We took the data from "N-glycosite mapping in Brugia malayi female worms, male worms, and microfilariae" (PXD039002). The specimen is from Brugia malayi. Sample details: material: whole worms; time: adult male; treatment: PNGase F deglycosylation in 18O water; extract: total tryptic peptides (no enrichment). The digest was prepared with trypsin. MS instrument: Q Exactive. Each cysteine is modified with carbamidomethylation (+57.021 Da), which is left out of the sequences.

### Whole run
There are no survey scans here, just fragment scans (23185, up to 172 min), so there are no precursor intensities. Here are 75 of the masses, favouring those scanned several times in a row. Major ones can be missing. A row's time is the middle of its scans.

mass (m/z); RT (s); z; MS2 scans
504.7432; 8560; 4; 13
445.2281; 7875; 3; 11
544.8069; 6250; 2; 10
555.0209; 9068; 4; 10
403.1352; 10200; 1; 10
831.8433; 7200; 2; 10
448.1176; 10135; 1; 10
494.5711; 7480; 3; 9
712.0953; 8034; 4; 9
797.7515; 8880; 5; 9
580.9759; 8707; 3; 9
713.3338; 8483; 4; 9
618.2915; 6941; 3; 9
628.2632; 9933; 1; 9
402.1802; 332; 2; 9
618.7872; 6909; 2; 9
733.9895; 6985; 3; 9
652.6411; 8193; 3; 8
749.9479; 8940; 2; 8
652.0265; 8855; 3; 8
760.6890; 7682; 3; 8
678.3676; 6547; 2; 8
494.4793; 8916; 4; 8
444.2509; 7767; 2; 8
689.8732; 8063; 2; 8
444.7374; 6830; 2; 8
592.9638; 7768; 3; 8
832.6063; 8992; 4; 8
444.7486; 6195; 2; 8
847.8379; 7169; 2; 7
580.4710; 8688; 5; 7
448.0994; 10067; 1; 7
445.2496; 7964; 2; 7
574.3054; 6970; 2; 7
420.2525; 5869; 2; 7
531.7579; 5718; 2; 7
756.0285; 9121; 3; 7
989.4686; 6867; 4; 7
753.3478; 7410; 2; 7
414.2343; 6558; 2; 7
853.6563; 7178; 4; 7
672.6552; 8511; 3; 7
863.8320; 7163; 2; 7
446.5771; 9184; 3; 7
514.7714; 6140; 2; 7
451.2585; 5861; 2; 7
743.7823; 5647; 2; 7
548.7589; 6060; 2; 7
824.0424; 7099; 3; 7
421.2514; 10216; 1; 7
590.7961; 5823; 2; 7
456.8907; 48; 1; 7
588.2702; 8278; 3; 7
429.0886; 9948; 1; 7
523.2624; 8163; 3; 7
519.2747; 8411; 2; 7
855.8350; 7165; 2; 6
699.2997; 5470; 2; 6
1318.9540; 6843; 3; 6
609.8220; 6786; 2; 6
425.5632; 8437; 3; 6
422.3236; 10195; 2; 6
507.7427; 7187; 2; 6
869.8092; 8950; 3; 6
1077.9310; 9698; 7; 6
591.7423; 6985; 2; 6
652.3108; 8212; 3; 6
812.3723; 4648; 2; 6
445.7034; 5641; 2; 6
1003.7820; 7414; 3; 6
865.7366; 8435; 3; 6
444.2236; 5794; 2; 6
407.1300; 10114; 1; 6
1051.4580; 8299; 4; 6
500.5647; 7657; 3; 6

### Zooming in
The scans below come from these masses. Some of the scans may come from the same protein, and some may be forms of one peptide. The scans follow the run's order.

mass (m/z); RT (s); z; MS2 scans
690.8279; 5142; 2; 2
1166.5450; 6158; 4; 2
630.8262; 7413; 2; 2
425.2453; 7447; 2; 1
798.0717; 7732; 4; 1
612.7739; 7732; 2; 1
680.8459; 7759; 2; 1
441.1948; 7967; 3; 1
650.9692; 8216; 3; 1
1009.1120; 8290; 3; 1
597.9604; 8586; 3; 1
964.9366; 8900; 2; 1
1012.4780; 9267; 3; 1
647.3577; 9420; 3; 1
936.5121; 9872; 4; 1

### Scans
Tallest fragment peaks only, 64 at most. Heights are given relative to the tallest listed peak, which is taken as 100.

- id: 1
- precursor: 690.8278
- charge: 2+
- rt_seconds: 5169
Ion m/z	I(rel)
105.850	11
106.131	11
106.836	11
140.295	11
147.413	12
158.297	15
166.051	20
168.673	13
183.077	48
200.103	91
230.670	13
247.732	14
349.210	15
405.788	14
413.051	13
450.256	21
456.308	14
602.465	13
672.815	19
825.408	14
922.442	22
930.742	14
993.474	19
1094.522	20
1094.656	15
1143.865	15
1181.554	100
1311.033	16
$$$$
Fragment ions:
m/z 349.210: y_3 +TTK
m/z 450.256: y_4 +T
m/z 922.442: y_8
m/z 993.474: y_9 +A
m/z 1094.522: y_10 +T
m/z 1181.554: y_11 +S
m/z 200.103: b_2 +AQ
m/z 183.077: b_2-NH3
Candidates:
- AQSTADEVETTTK, 0.99
Protein: Bm2798 (Bm2798, A0A0J9Y6K8)

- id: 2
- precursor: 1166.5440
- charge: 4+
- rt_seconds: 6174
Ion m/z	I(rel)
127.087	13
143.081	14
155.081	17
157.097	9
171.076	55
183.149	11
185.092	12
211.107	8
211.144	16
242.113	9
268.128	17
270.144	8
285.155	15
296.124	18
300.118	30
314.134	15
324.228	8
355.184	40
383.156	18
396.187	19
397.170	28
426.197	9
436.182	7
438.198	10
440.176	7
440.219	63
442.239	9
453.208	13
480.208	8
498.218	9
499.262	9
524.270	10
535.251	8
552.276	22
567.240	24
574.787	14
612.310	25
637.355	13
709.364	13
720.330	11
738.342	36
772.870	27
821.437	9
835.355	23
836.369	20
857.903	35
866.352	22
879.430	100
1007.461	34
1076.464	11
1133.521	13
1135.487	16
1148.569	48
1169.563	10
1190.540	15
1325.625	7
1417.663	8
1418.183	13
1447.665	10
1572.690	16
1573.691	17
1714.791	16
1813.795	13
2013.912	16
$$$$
Fragment ions: none
Candidates: no peptide assigned

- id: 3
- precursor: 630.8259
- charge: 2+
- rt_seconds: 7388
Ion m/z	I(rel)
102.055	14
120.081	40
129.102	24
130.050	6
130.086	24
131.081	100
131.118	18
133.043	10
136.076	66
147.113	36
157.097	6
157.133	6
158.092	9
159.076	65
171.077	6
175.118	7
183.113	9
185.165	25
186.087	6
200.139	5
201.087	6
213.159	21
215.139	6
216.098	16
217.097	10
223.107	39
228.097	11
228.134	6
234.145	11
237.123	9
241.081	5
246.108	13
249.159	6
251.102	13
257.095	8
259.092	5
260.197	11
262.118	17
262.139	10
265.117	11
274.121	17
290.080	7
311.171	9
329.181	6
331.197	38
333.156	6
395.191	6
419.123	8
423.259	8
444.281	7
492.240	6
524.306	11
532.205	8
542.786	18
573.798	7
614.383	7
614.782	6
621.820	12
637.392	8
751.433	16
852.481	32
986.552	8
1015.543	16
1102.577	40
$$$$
Fragment ions:
m/z 147.113: y_1 +K
m/z 260.197: y_2 +I
m/z 423.259: y_3 +Y
m/z 524.306: y_4 +T
m/z 637.392: y_5 +L
m/z 751.433: y_6 +N
m/z 852.481: y_7 +T
m/z 1015.543: y_8 +Y
m/z 1102.577: y_9 +S
m/z 159.076: b_2 +SA
m/z 246.108: b_3 +S
m/z 129.102: y_1-H2O
m/z 130.086: y_1-NH3
m/z 542.786: y_9-H2O(2+)
m/z 228.097: b_3-H2O
m/z 131.081: a_2
m/z 621.820: parent-H2O(2+)
m/z 200.139: int. NL-CO
m/z 215.139: int. LT
m/z 216.098: int. TN
m/z 223.107: int. SY-CO
m/z 228.134: int. NL
m/z 237.123: int. YT-CO
m/z 251.102: int. SY
m/z 265.117: int. YT
m/z 311.171: int. TNL-H2O
m/z 329.181: int. TNL
m/z 136.076: immonium Y
Candidates:
- SASYTNLTYIK, 0.99
Protein: Bm2798 (Bm2798, A0A0J9Y6K8)
Apparently also in the isolation window: ICEEIAVIPSK [z=2] - y_2 234.145, b_2 274.121, y_3 331.197, y_4 444.281, b_4 532.205, y_6 614.383

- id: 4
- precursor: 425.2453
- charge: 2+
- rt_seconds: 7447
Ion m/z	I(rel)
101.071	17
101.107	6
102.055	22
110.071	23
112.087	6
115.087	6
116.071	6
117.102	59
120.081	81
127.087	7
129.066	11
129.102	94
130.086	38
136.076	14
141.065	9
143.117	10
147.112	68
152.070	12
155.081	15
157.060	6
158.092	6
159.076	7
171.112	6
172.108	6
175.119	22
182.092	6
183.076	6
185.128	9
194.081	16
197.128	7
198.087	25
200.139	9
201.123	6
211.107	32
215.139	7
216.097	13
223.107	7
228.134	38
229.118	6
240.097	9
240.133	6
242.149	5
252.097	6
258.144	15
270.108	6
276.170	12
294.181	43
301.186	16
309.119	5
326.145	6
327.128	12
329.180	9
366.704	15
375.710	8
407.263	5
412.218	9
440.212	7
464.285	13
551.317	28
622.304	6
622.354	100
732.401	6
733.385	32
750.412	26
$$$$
Fragment ions:
m/z 147.112: y_1 +K
m/z 294.181: y_2 +F
m/z 407.263: y_3 +L
m/z 464.285: y_4 +G
m/z 551.317: y_5 +S
m/z 622.354: y_6 +A
m/z 750.412: y_7 +Q
m/z 375.710: y_7(2+)
m/z 228.134: b_2 +VQ
m/z 129.102: y_1-H2O
m/z 130.086: y_1-NH3
m/z 276.170: y_2-H2O
m/z 732.401: y_7-H2O
m/z 733.385: y_7-NH3
m/z 366.704: y_7-H2O(2+)
m/z 211.107: b_2-NH3
m/z 200.139: a_2
m/z 141.065: int. AS-H2O
m/z 143.117: int. GL-CO
m/z 159.076: int. AS
m/z 171.112: int. GL
m/z 198.087: int. ASG-H2O
m/z 216.097: int. ASG
m/z 240.133: int. SGL-H2O
m/z 258.144: int. SGL
m/z 329.180: int. ASGL
m/z 101.071: immonium Q
m/z 101.107: immonium K
m/z 120.081: immonium F
Candidates:
- VQASGLFK, 0.99
Protein: Bm9218 (Bm9218, A0A0K0JYI2)

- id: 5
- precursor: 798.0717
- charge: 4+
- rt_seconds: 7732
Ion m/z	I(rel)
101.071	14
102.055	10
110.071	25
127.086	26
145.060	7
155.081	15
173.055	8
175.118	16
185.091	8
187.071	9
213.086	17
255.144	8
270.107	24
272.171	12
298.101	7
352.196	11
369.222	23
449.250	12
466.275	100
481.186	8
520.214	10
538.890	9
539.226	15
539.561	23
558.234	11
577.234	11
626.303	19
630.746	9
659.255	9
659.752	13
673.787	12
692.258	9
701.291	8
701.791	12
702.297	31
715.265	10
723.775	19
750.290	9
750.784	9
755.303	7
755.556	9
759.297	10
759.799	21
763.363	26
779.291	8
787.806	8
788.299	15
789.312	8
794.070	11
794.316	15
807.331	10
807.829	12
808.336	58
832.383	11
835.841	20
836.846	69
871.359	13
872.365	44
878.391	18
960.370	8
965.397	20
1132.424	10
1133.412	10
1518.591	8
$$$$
Fragment ions: none
Candidates: unassigned

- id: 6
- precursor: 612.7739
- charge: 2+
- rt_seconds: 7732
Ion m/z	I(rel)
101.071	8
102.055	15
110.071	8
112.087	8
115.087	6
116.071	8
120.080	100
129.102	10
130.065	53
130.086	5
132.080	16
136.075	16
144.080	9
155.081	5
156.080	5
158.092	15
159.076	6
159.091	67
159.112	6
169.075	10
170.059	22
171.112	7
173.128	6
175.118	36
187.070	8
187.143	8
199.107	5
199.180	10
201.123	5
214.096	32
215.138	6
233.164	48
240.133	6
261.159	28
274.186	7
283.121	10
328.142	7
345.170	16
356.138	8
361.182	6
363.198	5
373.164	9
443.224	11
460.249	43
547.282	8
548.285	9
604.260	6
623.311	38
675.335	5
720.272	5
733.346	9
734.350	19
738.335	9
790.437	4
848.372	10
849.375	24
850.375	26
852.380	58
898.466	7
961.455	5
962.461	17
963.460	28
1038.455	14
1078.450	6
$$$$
Fragment ions:
m/z 175.118: y_1 +R
m/z 363.198: y_3 +TS
m/z 460.249: y_4 +P
m/z 623.311: y_5 +Y
m/z 738.335: y_6 +D
m/z 852.380: y_7 +N
m/z 1038.455: y_8 +W
m/z 373.164: b_2 +WW
m/z 158.092: y_1-NH3
m/z 443.224: y_4-NH3
m/z 345.170: a_2
m/z 604.260: parent-NH3(2+)
m/z 112.087: immonium R-NH3
m/z 136.075: immonium Y
m/z 159.091: immonium W
Candidates:
- WWNDYPTSR, 0.99
Protein: Bm2798 (Bm2798, A0A0J9Y6K8)
Apparently also in the isolation window: FLIDGESVGER [z=2] - b_2 261.159, y_3 361.182, y_5 547.282, b_6 675.335, y_7 733.346, y_8 848.372, y_9 961.455

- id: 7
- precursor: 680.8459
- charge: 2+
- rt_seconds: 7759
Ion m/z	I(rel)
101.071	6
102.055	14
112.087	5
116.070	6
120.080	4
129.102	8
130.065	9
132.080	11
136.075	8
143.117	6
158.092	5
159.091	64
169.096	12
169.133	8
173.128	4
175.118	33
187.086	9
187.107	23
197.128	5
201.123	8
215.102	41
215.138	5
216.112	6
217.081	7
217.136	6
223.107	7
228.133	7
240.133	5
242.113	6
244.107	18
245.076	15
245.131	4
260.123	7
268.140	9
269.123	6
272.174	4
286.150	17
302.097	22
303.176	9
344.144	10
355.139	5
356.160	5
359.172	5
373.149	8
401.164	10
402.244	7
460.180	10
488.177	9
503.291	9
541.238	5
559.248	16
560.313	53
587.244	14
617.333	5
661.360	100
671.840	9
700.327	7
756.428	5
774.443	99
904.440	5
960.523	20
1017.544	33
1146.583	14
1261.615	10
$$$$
Fragment ions:
m/z 175.118: y_1 +R
m/z 303.176: y_2 +Q
m/z 402.244: y_3 +V
m/z 503.291: y_4 +T
m/z 560.313: y_5 +G
m/z 661.360: y_6 +T
m/z 774.443: y_7 +L
m/z 960.523: y_8 +W
m/z 1017.544: y_9 +G
m/z 1146.583: y_10 +E
m/z 1261.615: y_11 +D
m/z 215.102: b_2 +VD
m/z 344.144: b_3 +E
m/z 401.164: b_4 +G
m/z 587.244: b_5 +W
m/z 700.327: b_6 +L
m/z 158.092: y_1-NH3
m/z 286.150: y_2-NH3
m/z 756.428: y_7-H2O
m/z 187.107: a_2
m/z 559.248: a_5
m/z 671.840: parent-H2O(2+)
m/z 173.128: int. TV-CO
m/z 197.128: int. LT-H2O
m/z 201.123: int. TV
m/z 215.138: int. LT
m/z 216.112: int. GW-CO
m/z 217.081: int. DE-CO
m/z 228.133: int. VQ
m/z 242.113: int. TGT-H2O
m/z 244.107: int. GW
m/z 245.076: int. DE
m/z 260.123: int. TGT
m/z 302.097: int. DEG
m/z 355.139: int. EGW-H2O
m/z 373.149: int. EGW
m/z 488.177: int. DEGW
m/z 101.071: immonium Q
m/z 102.055: immonium E
m/z 112.087: immonium R-NH3
m/z 159.091: immonium W
Candidates:
- VDEGWLTGTVQR, 0.99
Protein: Bm4040 (Bm4040, A0A0J9YB66)

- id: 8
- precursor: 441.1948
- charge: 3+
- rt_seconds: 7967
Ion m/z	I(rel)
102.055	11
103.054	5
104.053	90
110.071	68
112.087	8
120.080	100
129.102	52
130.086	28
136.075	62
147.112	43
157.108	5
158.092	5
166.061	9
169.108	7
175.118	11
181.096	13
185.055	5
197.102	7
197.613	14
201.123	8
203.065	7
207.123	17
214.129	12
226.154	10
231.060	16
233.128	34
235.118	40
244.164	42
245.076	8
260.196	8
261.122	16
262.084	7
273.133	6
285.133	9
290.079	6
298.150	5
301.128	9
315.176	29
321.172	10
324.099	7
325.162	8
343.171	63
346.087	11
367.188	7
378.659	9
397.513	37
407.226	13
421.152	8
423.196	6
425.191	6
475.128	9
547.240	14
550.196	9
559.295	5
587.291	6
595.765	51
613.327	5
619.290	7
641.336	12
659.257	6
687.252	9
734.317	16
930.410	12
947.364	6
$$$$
Fragment ions:
m/z 147.112: y_1 +K
m/z 244.164: y_2 +P
m/z 407.226: y_3 +Y
m/z 641.336: y_5 +PH
m/z 321.172: y_5(2+)
m/z 930.410: y_7 +CE
m/z 547.240: y_8(2+) +Y
m/z 595.765: y_9(2+) +P
m/z 397.513: y_9(3+)
m/z 129.102: y_1-H2O
m/z 130.086: y_1-NH3
m/z 226.154: y_2-H2O
m/z 421.152: int. PYC
m/z 550.196: int. PYCE
m/z 102.055: immonium E
m/z 104.053: immonium M
m/z 110.071: immonium H
m/z 136.075: immonium Y
Candidates:
- MPYCEPHYPK, 0.99
Protein: Bm4040 (Bm4040, A0A0J9YB66)
Apparently also in the isolation window: RGEPFDDDEIK [z=3] - b_2 214.129, y_2 260.196, b_3 343.171, b_5 587.291, y_5 619.290, y_6 734.317

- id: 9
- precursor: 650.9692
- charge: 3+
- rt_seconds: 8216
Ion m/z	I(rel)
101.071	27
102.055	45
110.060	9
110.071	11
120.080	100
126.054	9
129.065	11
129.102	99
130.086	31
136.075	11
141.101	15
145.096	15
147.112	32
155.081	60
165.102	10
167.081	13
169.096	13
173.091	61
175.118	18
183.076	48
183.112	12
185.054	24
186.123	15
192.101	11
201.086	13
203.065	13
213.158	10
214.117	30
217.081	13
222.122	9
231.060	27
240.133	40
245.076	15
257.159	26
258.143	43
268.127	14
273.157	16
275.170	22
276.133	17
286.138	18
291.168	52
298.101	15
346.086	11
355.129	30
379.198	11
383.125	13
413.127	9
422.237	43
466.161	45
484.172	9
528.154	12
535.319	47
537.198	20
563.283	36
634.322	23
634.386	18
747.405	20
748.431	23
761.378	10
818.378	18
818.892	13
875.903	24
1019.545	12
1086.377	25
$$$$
Fragment ions:
m/z 147.112: y_1 +K
m/z 275.170: y_2 +Q
m/z 422.237: y_3 +F
m/z 535.319: y_4 +L
m/z 634.386: y_5 +V
m/z 748.431: y_6 +N
m/z 1019.545: y_9 +GDV
m/z 875.903: y_15(2+)
m/z 201.086: b_2 +EA
m/z 129.102: y_1-H2O
m/z 130.086: y_1-NH3
m/z 257.159: y_2-H2O
m/z 258.143: y_2-NH3
m/z 183.076: b_2-H2O
m/z 298.101: b_3-H2O
m/z 413.127: b_4-H2O
m/z 528.154: b_5-H2O
m/z 1086.377: b_10-H2O
m/z 102.055: a_1
m/z 173.091: a_2
m/z 346.086: int. DDD
m/z 101.071: immonium Q
m/z 120.080: immonium F
Candidates:
- EADDDEEKGDVNVLFQK, 0.99
Protein: Bm3018 (Bm3018, A0A0H5SH68)

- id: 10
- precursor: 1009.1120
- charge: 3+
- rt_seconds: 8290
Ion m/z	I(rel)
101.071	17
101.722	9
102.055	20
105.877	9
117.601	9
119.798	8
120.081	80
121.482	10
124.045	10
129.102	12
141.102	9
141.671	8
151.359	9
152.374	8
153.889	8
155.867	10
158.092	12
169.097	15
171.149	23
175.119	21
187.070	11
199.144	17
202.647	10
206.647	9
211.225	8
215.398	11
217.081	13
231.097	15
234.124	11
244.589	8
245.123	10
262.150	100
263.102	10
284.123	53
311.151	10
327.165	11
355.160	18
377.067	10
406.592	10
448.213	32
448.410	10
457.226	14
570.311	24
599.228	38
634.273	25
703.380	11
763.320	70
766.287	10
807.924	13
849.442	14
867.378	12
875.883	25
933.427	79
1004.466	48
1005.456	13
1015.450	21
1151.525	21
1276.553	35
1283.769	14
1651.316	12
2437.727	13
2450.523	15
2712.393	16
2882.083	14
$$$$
Fragment ions:
m/z 175.119: y_1 +R
m/z 262.150: y_2 +S
m/z 448.213: y_4 +AD
m/z 634.273: y_6 +AD
m/z 763.320: y_7 +E
m/z 933.427: y_9 +GI
m/z 1004.466: y_10 +A
m/z 1151.525: y_11 +F
m/z 199.144: b_2 +VV
m/z 457.226: b_4 +EE
m/z 570.311: b_5 +I
m/z 1015.450: b_10
m/z 1276.553: b_12 +NF
m/z 158.092: y_1-NH3
m/z 245.123: y_2-NH3
m/z 171.149: a_2
m/z 141.102: int. PA-CO
m/z 169.097: int. PA
m/z 187.070: int. AD
m/z 263.102: int. DF
m/z 284.123: int. PAD
m/z 355.160: int. PADA
m/z 599.228: int. PADAED
m/z 102.055: immonium E
m/z 120.081: immonium F
Candidates:
- VVEEISDDGANFPADAEDFAGIEADADSR, 0.90
Protein: Bm9218 (Bm9218, A0A0K0JYI2)

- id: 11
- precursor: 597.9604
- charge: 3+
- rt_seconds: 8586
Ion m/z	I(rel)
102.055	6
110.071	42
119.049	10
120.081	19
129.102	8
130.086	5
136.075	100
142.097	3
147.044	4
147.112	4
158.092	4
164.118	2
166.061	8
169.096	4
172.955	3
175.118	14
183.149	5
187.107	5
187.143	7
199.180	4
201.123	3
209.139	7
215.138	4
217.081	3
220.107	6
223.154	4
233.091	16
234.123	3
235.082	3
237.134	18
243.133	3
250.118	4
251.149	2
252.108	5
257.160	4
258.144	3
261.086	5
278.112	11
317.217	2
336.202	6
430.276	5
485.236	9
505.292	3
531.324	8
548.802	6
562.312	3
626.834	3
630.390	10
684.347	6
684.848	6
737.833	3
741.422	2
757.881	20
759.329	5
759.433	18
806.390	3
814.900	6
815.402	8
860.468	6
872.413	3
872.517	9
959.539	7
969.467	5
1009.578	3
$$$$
Fragment ions:
m/z 175.118: y_1 +R
m/z 430.276: y_4 +GVV
m/z 531.324: y_5 +T
m/z 630.390: y_6 +V
m/z 759.433: y_7 +E
m/z 872.517: y_8 +I
m/z 1009.578: y_9 +H
m/z 505.292: y_9(2+)
m/z 562.312: y_10(2+) +N
m/z 626.834: y_11(2+) +E
m/z 684.347: y_12(2+) +D
m/z 757.881: y_13(2+) +F
m/z 814.900: y_14(2+) +N
m/z 278.112: b_2 +YN
m/z 158.092: y_1-NH3
m/z 257.160: y_2-NH3
m/z 741.422: y_7-H2O
m/z 806.390: y_14-NH3(2+)
m/z 261.086: b_2-NH3
m/z 250.118: a_2
m/z 201.123: int. VT
m/z 215.138: int. IE-CO
m/z 223.154: int. HI-CO
m/z 243.133: int. IE
m/z 251.149: int. HI
m/z 252.108: int. NH
m/z 258.144: int. VTG
m/z 102.055: immonium E
m/z 110.071: immonium H
m/z 120.081: immonium F
m/z 136.075: immonium Y
m/z 684.848: y_12(2+) iso1
m/z 815.402: y_14(2+) iso1
Candidates:
- YNFDENHIEVTGVVR, 0.99
Protein: Bm9218 (Bm9218, A0A0K0JYI2)

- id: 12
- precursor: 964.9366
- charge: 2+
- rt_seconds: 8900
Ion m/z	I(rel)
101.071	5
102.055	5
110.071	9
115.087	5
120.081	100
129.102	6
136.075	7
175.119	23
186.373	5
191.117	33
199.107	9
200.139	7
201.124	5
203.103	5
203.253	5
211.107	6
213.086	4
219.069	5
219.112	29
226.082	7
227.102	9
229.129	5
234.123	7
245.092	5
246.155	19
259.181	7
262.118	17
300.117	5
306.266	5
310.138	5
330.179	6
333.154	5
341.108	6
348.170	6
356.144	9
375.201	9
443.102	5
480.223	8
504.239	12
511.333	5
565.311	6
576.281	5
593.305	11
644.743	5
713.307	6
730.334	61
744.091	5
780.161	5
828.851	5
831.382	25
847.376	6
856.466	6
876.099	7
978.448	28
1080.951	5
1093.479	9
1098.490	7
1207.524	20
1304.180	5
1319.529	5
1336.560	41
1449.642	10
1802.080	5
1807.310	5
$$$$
Fragment ions:
m/z 175.119: y_1 +R
m/z 246.155: y_2 +A
m/z 375.201: y_3 +E
m/z 504.239: y_4 +E
m/z 730.334: y_6 +PE
m/z 831.382: y_7 +T
m/z 978.448: y_8 +F
m/z 1093.479: y_9 +D
m/z 1207.524: y_10 +N
m/z 1336.560: y_11 +E
m/z 1449.642: y_12 +I
m/z 219.112: b_2 +AF
m/z 480.223: b_4 +FN
m/z 593.305: b_5 +I
m/z 1098.490: b_9
m/z 229.129: y_2-NH3
m/z 713.307: y_6-NH3
m/z 1319.529: y_11-NH3
m/z 847.376: y_14-NH3(2+)
m/z 348.170: b_3-H2O
m/z 576.281: b_5-NH3
m/z 191.117: a_2
m/z 565.311: a_5
m/z 199.107: int. TP
m/z 227.102: int. PE
m/z 234.123: int. FN-CO
m/z 262.118: int. FN
m/z 356.144: int. PEE
m/z 102.055: immonium E
m/z 120.081: immonium F
Candidates:
- AFFNIENDFTPEEEAR, 0.99
Protein: Skp1-related protein (Bm6609, A0A4E9F121)

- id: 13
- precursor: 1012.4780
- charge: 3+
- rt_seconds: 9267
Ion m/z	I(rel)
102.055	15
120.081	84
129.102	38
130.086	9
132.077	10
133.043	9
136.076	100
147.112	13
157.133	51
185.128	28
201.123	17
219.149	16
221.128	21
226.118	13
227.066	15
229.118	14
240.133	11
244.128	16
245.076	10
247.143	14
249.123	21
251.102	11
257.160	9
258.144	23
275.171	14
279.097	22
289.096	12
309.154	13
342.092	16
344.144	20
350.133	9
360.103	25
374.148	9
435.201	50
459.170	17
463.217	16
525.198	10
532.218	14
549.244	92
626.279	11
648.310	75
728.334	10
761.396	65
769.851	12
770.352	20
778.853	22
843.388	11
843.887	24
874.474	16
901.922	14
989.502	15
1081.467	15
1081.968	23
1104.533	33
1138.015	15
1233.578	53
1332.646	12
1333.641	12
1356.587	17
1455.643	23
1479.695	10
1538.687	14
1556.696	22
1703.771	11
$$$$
Fragment ions:
m/z 147.112: y_1 +K
m/z 275.171: y_2 +Q
m/z 435.201: y_3 +C
m/z 549.244: y_4 +N
m/z 648.310: y_5 +V
m/z 761.396: y_6 +I
m/z 874.474: y_7 +I
m/z 989.502: y_8 +D
m/z 1104.533: y_9 +D
m/z 1233.578: y_10 +E
m/z 1332.646: y_11 +V
m/z 1479.695: y_12 +F
m/z 185.128: b_2 +AL
m/z 463.217: b_4 +YD
m/z 626.279: b_5 +Y
m/z 1356.587: b_12
m/z 1455.643: b_13 +V
m/z 728.334: b_13(2+)
m/z 1556.696: b_14 +T
m/z 778.853: b_14(2+)
m/z 1703.771: b_15 +F
m/z 901.922: b_16(2+) +V
m/z 1081.467: b_19(2+) +EDD
m/z 1138.015: b_20(2+) +I
m/z 129.102: y_1-H2O
m/z 130.086: y_1-NH3
m/z 257.160: y_2-H2O
m/z 258.144: y_2-NH3
m/z 532.218: y_4-NH3
m/z 1538.687: b_14-H2O
m/z 769.851: b_14-H2O(2+)
m/z 770.352: b_14-NH3(2+)
m/z 843.388: b_15-H2O(2+)
m/z 843.887: b_15-NH3(2+)
m/z 157.133: a_2
m/z 201.123: int. VT
m/z 219.149: int. FV-CO
m/z 221.128: int. TF-CO
m/z 227.066: int. DE-H2O
m/z 229.118: int. EV
m/z 244.128: int. DK
m/z 245.076: int. DE
m/z 247.143: int. FV
m/z 249.123: int. TF
m/z 251.102: int. YD-CO
m/z 279.097: int. YD
m/z 289.096: int. CQ
m/z 342.092: int. EDD-H2O
m/z 344.144: int. DEV
m/z 360.103: int. EDD
m/z 374.148: int. VNC
m/z 459.170: int. VEDD
m/z 102.055: immonium E
m/z 120.081: immonium F
m/z 133.043: immonium C(cam)
m/z 136.076: immonium Y
m/z 1081.968: b_19(2+) iso1
m/z 1333.641: y_11 iso1
Candidates:
- ALYDYTAADKDEVTFVEDDIIVNCQK, 0.99
Protein: Bm4040 (Bm4040, A0A0J9YB66)

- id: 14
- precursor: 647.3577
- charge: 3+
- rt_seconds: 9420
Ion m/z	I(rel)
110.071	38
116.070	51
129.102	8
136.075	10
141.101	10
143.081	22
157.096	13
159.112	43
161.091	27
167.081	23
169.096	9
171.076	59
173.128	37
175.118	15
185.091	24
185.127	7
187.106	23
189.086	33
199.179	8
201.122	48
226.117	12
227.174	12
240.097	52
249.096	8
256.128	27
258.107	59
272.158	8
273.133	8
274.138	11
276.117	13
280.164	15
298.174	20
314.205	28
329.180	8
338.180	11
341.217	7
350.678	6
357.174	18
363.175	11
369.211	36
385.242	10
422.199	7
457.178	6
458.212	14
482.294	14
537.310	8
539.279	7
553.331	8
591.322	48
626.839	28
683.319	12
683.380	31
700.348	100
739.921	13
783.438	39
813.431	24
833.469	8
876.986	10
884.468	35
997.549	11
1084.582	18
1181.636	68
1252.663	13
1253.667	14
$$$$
Fragment ions:
m/z 175.118: y_1 +R
m/z 338.180: y_2 +Y
m/z 700.348: y_5 +PQH
m/z 350.678: y_5(2+)
m/z 813.431: y_6 +L
m/z 884.468: y_7 +A
m/z 997.549: y_8 +L
m/z 1084.582: y_9 +S
m/z 1181.636: y_10 +P
m/z 591.322: y_10(2+)
m/z 1252.663: y_11 +A
m/z 626.839: y_11(2+)
m/z 683.380: y_12(2+) +L
m/z 739.921: y_13(2+) +L
m/z 783.438: y_14(2+) +S
m/z 189.086: b_2 +ST
m/z 276.117: b_3 +S
m/z 458.212: y_3-NH3
m/z 683.319: y_5-NH3
m/z 171.076: b_2-H2O
m/z 258.107: b_3-H2O
m/z 357.174: b_4-H2O
m/z 161.091: a_2
m/z 141.101: int. AP-CO
m/z 157.096: int. PS-CO
m/z 159.112: int. SV-CO
m/z 167.081: int. PS-H2O
m/z 169.096: int. AP
m/z 173.128: int. SL-CO
m/z 185.091: int. PS
m/z 185.127: int. LA
m/z 187.106: int. SV
m/z 199.179: int. LL-CO
m/z 201.122: int. SL
m/z 226.117: int. PQ
m/z 227.174: int. LL
m/z 256.128: int. APS
m/z 272.158: int. SLA
m/z 274.138: int. SVS
m/z 280.164: int. PSL-H2O
m/z 298.174: int. PSL
m/z 314.205: int. SLL
m/z 363.175: int. PQH
m/z 369.211: int. LAPS
m/z 385.242: int. SLLA
m/z 482.294: int. PSLAL
m/z 110.071: immonium H
m/z 136.075: immonium Y
m/z 1253.667: y_11 iso1
Candidates:
- STSVSLLAPSLALPQHYR, 0.99
Protein: Bm2798 (Bm2798, A0A0J9Y6K8)

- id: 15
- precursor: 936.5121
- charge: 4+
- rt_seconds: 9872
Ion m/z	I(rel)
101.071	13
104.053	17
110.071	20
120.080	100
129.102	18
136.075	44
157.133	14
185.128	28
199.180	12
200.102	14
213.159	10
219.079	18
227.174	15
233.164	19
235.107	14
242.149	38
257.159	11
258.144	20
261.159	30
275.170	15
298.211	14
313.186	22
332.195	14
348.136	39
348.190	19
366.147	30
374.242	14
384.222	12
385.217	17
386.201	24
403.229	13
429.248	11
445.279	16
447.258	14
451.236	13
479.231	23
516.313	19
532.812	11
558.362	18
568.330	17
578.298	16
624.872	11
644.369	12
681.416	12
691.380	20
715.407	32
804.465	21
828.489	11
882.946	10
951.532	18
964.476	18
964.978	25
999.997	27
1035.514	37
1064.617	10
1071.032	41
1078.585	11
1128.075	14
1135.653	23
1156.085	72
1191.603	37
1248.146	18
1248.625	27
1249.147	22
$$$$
Fragment ions: none
Candidates: not identified

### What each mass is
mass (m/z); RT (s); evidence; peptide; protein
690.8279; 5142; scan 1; AQSTADEVETTTK; Bm2798 (A0A0J9Y6K8)
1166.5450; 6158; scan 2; no label; -
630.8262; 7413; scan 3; SASYTNLTYIK; Bm2798 (A0A0J9Y6K8)
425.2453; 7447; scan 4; VQASGLFK; Bm9218 (A0A0K0JYI2)
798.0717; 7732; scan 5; no label; -
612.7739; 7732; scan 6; WWNDYPTSR; Bm2798 (A0A0J9Y6K8)
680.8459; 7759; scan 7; VDEGWLTGTVQR; Bm4040 (A0A0J9YB66)
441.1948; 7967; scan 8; MPYCEPHYPK; Bm4040 (A0A0J9YB66)
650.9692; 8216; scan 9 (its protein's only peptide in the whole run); EADDDEEKGDVNVLFQK; Bm3018 (A0A0H5SH68) (rests on one peptide)
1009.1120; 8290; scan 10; VVEEISDDGANFPADAEDFAGIEADADSR; Bm9218 (A0A0K0JYI2)
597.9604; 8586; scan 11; YNFDENHIEVTGVVR; Bm9218 (A0A0K0JYI2)
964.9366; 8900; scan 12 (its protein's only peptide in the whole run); AFFNIENDFTPEEEAR; Skp1-related protein (A0A4E9F121) (rests on one peptide)
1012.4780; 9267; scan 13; ALYDYTAADKDEVTFVEDDIIVNCQK; Bm4040 (A0A0J9YB66)
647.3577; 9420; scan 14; STSVSLLAPSLALPQHYR; Bm2798 (A0A0J9Y6K8)
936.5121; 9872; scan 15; no label; -

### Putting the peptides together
- Scans 1, 3, 6 and 14: 4 peptides of Bm2798 (Bm2798, A0A0J9Y6K8). These scans cover residues 14-35, 63-73 and 84-101 of its 258 residues.
- Scans 4, 10 and 11: 3 peptides of Bm9218 (Bm9218, A0A0K0JYI2). These scans cover residues 35-63, 66-80 and 162-169 of its 198 residues.
- Scans 7, 8 and 13: 3 peptides of Bm4040 (Bm4040, A0A0J9YB66). These scans cover residues 52-61 and 263-300 of its 325 residues.